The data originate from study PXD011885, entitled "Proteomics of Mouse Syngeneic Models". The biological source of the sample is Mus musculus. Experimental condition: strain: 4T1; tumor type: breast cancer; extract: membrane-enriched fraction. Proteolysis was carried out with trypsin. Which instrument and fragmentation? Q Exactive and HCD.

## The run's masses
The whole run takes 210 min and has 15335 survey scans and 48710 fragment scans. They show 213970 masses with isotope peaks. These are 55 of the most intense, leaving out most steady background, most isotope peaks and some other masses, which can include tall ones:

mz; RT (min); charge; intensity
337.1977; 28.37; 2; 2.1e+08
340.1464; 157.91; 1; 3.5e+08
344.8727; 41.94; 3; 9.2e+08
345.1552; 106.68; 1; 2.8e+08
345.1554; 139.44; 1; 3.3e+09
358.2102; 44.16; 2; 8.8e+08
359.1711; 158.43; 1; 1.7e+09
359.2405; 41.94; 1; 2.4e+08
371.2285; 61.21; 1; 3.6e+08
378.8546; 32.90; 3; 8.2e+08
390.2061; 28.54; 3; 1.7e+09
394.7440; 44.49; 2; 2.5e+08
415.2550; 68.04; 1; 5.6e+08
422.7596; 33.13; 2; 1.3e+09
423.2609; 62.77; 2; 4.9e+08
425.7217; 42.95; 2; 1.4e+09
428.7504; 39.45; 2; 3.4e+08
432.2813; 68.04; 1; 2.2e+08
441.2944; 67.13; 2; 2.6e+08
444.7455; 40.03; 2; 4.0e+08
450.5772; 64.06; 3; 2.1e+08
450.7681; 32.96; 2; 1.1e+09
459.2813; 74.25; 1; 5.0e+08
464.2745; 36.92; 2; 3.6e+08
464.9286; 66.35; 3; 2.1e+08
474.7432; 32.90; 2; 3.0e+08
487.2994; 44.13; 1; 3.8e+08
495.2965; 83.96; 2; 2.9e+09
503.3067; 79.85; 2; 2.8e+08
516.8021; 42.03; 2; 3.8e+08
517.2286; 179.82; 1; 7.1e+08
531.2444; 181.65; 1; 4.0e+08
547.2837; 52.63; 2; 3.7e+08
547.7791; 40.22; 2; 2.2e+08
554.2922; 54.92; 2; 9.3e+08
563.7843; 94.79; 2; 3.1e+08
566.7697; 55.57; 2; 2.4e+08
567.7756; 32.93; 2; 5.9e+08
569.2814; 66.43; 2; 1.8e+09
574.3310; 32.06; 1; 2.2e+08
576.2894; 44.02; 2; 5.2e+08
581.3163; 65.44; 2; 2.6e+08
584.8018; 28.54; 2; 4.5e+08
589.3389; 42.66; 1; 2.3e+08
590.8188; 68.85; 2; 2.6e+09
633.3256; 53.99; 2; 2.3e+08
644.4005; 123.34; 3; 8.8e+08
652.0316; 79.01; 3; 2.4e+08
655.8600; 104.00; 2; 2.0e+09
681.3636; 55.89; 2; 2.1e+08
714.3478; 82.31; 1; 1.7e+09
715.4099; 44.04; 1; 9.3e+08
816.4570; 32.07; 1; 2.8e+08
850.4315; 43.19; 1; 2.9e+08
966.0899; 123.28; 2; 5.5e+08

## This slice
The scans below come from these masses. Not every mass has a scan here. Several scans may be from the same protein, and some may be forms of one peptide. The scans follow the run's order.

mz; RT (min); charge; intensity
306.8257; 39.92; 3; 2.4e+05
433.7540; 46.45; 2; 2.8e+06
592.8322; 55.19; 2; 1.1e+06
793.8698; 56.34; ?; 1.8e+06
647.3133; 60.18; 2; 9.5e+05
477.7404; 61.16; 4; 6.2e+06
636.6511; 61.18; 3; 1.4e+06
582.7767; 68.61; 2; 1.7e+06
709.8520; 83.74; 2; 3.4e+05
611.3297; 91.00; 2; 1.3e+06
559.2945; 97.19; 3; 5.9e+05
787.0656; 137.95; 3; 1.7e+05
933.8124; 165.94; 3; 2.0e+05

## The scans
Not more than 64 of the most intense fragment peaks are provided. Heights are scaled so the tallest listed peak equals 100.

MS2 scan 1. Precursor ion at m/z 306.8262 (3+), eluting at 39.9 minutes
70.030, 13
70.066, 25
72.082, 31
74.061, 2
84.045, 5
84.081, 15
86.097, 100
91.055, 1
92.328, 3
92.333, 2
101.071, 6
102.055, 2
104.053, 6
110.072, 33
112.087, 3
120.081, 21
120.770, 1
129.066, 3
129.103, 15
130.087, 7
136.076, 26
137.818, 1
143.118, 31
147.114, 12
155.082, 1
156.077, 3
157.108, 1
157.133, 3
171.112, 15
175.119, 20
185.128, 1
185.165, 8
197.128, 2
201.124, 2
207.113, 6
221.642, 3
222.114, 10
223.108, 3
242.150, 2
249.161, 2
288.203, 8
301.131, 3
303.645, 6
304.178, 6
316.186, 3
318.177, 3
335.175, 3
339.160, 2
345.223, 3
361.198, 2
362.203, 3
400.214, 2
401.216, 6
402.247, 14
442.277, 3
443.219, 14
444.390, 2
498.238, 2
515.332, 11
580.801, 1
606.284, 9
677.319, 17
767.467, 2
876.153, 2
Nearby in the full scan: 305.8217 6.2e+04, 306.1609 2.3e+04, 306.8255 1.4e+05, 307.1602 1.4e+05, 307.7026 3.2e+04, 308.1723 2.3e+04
Proposed peptide: AGLAYHMR [0.99]
From: Zinc finger protein 512 (Znf512, Q69Z99)
Labelled peaks:
immonium L/I: 86.097
a2: 101.071
immonium M: 104.053
immonium H: 110.072
immonium R-NH3: 112.087
b2: 129.066
immonium Y: 136.076
GL-CO internal: 143.118
y1-H2O: 157.108
LA-CO internal: 157.133
GL internal: 171.112
y1: 175.119
LA internal: 185.128
y3 2+: 222.114
b3: 242.150
YH internal: 301.131
y4 2+: 303.645
y5 2+: 339.160
y3: 443.219
y4: 606.284
y5: 677.319

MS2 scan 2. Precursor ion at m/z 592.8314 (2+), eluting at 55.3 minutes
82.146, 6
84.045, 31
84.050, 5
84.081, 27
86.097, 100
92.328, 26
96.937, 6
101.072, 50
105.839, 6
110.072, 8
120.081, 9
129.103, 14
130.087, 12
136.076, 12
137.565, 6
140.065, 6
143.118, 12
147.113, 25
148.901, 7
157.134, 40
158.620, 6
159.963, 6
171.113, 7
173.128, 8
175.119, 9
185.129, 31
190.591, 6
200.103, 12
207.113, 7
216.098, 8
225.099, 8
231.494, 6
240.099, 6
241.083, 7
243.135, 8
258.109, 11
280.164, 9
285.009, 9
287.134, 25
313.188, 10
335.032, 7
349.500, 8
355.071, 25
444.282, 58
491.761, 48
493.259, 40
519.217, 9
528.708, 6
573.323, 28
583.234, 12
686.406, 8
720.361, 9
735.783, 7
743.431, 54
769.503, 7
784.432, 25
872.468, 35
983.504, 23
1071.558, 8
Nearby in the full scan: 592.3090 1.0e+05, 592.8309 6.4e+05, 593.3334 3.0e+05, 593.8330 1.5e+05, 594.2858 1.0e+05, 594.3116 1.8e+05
Proposed peptide: LAQEGLEPTVK [0.99]
From: Nesprin-3 (Syne3, Q4FZC9)
Labelled peaks:
immonium E-H2O: 84.045
immonium K-NH3: 84.081
immonium L/I: 86.097
immonium Q: 101.072
y1-H2O: 129.103
y1-NH3: 130.087
GL-CO internal: 143.118
y1: 147.113
a2: 157.134
GL internal: 171.113
b2: 185.129
AQ internal: 200.103
QE-H2O internal: 240.099
LE internal: 243.135
QE internal: 258.109
b3: 313.188
y4: 444.282
y9-H2O 2+: 491.761
y5: 573.323
y6: 686.406
y7: 743.431
y8: 872.468
y9-NH3: 983.504
y10: 1071.558

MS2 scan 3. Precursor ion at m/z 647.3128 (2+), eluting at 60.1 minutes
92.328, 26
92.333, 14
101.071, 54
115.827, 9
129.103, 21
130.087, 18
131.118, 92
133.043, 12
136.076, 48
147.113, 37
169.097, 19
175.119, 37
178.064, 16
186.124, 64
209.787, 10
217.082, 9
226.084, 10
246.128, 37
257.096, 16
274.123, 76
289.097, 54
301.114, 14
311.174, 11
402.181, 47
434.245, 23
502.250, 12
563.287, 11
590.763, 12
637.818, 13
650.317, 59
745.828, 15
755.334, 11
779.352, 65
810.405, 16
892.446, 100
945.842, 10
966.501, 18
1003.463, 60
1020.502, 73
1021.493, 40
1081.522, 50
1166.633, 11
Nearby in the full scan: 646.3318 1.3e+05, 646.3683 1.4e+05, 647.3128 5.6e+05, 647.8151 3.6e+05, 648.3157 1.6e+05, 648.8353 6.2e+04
Proposed peptide: IC(cam)QLESEGMVK [0.99]
From: Nesprin-3 (Syne3, Q4FZC9)
Labelled peaks:
immonium Q: 101.071
y1-H2O: 129.103
y1-NH3: 130.087
immonium C(cam): 133.043
y1: 147.113
ES internal: 217.082
a2: 246.128
b2: 274.123
C(cam)Q internal: 289.097
b3: 402.181
y4: 434.245
y5: 563.287
y10 2+: 590.763
y6: 650.317
y7: 779.352
y8: 892.446
y9: 1020.502

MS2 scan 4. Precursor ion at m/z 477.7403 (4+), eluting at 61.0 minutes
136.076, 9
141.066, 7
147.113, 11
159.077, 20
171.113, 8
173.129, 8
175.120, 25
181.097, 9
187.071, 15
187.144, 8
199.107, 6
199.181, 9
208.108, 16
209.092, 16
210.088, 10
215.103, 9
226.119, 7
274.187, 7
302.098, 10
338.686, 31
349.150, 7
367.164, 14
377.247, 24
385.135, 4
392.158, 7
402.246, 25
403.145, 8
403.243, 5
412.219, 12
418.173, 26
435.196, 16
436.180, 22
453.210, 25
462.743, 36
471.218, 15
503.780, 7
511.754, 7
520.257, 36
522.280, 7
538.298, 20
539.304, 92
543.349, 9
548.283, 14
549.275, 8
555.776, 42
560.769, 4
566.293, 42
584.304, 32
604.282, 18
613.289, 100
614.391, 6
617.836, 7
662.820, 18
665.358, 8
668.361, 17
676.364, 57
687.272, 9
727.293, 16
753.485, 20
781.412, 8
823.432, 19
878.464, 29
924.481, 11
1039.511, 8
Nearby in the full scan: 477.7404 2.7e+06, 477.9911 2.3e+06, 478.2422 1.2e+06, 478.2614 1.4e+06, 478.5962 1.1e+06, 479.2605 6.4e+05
Proposed peptide: QPGTSLVDADTFHHQVR [0.99]
From: Emerin (Emd, O08579)
Labelled peaks:
GT-H2O internal: 141.066
GT internal: 159.077
y1: 175.120
DA internal: 187.071
b2-H2O: 208.108
b2-NH3: 209.092
VD internal: 215.103
b2: 226.119
y2: 274.187
DAD internal: 302.098
y5 2+: 338.686
b4-NH3: 367.164
y3: 402.246
DADT internal: 403.145
y6 2+: 412.219
b5-H2O: 453.210
y7 2+: 462.743
b5: 471.218
y8 2+: 520.257
y4-NH3: 522.280
y4: 539.304
y9 2+: 555.776
b6-H2O: 566.293
b6: 584.304
y10-H2O 2+: 604.282
y10 2+: 613.289
y11 2+: 662.820
b7-H2O: 665.358
y5: 676.364
y6: 823.432
y7: 924.481
y8: 1039.511

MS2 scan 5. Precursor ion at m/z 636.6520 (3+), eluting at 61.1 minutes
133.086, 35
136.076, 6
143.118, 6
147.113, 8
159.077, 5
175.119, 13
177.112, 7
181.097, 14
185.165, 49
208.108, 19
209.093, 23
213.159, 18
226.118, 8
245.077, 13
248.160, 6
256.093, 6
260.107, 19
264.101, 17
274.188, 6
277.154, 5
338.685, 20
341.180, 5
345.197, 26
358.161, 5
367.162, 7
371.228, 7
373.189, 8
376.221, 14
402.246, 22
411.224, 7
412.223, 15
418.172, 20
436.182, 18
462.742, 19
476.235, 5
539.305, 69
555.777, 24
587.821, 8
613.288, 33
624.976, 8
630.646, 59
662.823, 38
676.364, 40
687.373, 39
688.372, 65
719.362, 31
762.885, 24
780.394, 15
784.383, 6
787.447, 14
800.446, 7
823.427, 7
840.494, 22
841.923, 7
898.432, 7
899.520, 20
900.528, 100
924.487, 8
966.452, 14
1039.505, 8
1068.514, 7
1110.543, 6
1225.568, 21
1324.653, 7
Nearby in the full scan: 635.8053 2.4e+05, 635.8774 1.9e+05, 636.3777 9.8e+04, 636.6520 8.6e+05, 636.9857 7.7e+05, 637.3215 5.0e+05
The same neutral mass as scan 4, at another charge and at about the same time. The peaks in common include that scan's y6, y6 2+, y7, y7 2+, y8, y9 2+, y10 2+ and y11 2+.
Proposed peptide: QPGTSLVDADTFHHQVR [0.99]
From: Emerin (Emd, O08579)
Labelled peaks:
GT internal: 159.077
y1: 175.119
LV-CO internal: 185.165
b2-H2O: 208.108
b2-NH3: 209.093
LV internal: 213.159
b2: 226.118
y2: 274.188
y5 2+: 338.685
b4-NH3: 367.162
y3: 402.246
y6 2+: 412.223
y7 2+: 462.742
y4: 539.305
y9 2+: 555.777
y10 2+: 613.288
precursor-H2O 3+: 630.646
y11 2+: 662.823
y5: 676.364
y12 2+: 719.362
y13 2+: 762.885
b8-H2O: 780.394
y6: 823.427
y15 2+: 841.923
y7: 924.487
b10-H2O: 966.452
y8: 1039.505
y9: 1110.543
y10: 1225.568
y11: 1324.653

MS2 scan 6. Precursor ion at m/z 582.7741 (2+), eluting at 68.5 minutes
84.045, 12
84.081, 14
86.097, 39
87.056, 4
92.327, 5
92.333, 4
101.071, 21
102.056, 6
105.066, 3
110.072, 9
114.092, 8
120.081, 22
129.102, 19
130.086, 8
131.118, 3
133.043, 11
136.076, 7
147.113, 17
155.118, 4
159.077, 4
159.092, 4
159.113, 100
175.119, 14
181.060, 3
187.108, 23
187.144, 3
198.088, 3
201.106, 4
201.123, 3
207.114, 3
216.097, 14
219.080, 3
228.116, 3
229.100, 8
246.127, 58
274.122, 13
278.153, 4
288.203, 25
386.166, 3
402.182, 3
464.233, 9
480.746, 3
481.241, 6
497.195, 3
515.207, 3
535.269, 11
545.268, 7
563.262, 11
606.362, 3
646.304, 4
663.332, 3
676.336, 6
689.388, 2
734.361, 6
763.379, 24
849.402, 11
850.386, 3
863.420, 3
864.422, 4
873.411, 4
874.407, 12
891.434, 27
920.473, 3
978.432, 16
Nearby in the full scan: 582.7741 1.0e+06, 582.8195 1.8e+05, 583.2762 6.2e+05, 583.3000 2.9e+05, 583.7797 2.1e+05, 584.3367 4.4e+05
Proposed peptide: SVEDAQAWMK [0.99]
From: Nesprin-3 (Syne3, Q4FZC9)
Labelled peaks:
immonium E-H2O: 84.045
immonium K-NH3: 84.081
immonium Q: 101.071
immonium E: 102.056
y1-H2O: 129.102
y1-NH3: 130.086
y1: 147.113
immonium W: 159.092
a2: 159.113
b2: 187.108
y2: 278.153
DAQA internal: 386.166
y3: 464.233
y4: 535.269
y5-NH3: 646.304
y5: 663.332
y6: 734.361
y8: 978.432

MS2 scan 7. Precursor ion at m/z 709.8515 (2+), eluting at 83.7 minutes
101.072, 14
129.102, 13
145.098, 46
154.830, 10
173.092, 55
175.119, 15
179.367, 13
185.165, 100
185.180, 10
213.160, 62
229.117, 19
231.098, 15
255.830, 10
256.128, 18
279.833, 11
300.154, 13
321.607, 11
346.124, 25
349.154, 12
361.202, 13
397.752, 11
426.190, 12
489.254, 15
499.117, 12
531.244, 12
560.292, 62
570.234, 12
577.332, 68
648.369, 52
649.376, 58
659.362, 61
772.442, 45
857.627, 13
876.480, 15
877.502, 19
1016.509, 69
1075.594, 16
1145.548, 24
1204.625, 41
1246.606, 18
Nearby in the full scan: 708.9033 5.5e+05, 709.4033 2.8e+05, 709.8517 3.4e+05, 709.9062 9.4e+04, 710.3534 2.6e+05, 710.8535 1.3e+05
Proposed peptide: TATEDELVAQWR [0.99]
From: Nesprin-3 (Syne3, Q4FZC9)
Labelled peaks:
immonium Q: 101.072
a2: 145.098
b2: 173.092
y1: 175.119
b3-H2O: 256.128
TED internal: 346.124
y2: 361.202
y3: 489.254
y4: 560.292
y5: 659.362
y6: 772.442
y8: 1016.509
y9: 1145.548
y10: 1246.606

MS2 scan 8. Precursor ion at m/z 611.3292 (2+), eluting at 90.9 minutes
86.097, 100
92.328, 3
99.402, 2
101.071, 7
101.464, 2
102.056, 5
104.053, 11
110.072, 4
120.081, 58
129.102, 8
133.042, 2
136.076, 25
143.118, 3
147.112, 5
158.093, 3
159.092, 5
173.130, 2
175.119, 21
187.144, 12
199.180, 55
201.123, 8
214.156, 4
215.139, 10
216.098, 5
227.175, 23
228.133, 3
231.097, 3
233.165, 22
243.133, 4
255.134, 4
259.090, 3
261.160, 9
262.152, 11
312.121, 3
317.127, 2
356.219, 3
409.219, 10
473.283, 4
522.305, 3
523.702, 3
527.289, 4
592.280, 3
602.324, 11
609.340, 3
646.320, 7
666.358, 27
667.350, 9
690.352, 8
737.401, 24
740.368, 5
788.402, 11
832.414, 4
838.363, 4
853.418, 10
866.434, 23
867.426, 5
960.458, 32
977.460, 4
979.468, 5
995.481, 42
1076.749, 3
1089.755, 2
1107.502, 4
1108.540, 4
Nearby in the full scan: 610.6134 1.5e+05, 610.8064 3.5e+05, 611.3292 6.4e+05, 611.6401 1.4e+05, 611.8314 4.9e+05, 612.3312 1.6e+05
Proposed peptide: LLEEAGSLFSR [0.99]
From: Nesprin-3 (Syne3, Q4FZC9)
Labelled peaks:
immonium L/I: 86.097
immonium E: 102.056
immonium F: 120.081
y1-NH3: 158.093
SL-CO internal: 173.130
y1: 175.119
a2: 199.180
SL internal: 201.123
LE-CO internal: 215.139
AGS internal: 216.098
b2: 227.175
LF-CO internal: 233.165
LE internal: 243.133
LF internal: 261.160
y2: 262.152
b3: 356.219
y3: 409.219
y4: 522.305
precursor-H2O 2+: 602.324
y5: 609.340
y6: 666.358
y7: 737.401
y8: 866.434
y9-H2O: 977.460
y9: 995.481

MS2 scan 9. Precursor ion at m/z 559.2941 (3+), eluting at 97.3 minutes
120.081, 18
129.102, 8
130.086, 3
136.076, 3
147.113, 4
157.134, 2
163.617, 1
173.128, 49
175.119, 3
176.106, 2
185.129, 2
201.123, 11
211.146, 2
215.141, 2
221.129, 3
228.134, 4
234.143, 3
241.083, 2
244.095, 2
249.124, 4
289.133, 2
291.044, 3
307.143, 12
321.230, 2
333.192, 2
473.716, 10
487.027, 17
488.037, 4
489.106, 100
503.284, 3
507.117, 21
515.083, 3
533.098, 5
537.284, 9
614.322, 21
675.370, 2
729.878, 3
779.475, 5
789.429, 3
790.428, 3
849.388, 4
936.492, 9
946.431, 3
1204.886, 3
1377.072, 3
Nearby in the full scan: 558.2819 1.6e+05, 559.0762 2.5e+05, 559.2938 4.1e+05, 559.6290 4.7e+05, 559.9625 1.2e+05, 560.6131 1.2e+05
Proposed peptide: SLFTPGHFINAALC(cam)K [0.99]
From: Nuclear pore complex protein Nup160 (Nup160, Q9Z0W3)
Labelled peaks:
immonium F: 120.081
y1-H2O: 129.102
y1-NH3: 130.086
y1: 147.113
a2: 173.128
b2: 201.123
y2-H2O: 289.133
y2: 307.143
y9 2+: 537.284
y11 2+: 614.322
y7: 789.429
y8: 936.492

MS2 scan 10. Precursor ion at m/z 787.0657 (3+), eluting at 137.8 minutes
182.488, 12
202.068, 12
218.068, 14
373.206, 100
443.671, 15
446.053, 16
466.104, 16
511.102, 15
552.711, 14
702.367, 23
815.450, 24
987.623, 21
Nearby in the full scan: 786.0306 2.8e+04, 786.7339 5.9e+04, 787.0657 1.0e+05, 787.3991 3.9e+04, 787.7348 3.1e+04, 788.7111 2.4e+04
Proposed peptide: LWDAESQEAGLETLLSEIPEK picked at isotope +1 [0.60] / anything else [0.40]
From: Nesprin-3 (Syne3, Q4FZC9), if the peptide is right
Labelled peaks:
y3: 373.206
y6: 702.367
y7: 815.450

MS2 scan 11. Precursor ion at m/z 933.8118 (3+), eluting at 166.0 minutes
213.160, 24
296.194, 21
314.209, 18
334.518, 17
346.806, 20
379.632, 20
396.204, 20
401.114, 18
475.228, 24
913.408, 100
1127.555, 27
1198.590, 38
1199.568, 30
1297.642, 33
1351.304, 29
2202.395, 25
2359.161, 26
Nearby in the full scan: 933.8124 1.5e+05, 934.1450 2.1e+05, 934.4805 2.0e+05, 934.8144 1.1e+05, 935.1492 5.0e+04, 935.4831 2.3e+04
Proposed peptide: LVTFPDLQSLSDSVVATIQEYQSMK [0.90]
From: Nesprin-3 (Syne3, Q4FZC9)
Labelled peaks:
b2: 213.160
b3-H2O: 296.194
b3: 314.209
y4-H2O: 475.228
y7: 913.408
y9: 1127.555
y10: 1198.590
y11: 1297.642

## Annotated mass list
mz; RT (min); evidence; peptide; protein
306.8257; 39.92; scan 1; AGLAYHMR; Znf512
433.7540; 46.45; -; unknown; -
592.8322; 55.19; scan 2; LAQEGLEPTVK; Syne3
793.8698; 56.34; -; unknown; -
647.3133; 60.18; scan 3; IC(cam)QLESEGMVK; Syne3
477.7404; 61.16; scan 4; QPGTSLVDADTFHHQVR; Emd
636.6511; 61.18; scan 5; QPGTSLVDADTFHHQVR; Emd
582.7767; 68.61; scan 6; SVEDAQAWMK; Syne3
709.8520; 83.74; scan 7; TATEDELVAQWR; Syne3
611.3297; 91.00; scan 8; LLEEAGSLFSR; Syne3
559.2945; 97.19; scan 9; SLFTPGHFINAALC(cam)K; Nup160
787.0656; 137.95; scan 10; LWDAESQEAGLETLLSEIPEK picked at isotope +1 (uncertain); Syne3, if the peptide is right
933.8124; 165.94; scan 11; LVTFPDLQSLSDSVVATIQEYQSMK; Syne3

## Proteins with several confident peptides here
- Scans 2, 3, 6, 7, 8 and 11: 6 peptides of Nesprin-3 (Syne3, Q4FZC9). These scans cover residues 12-21, 50-60, 173-183, 354-376 and 402-426 of its 975 residues. Scan 10 may belong here too.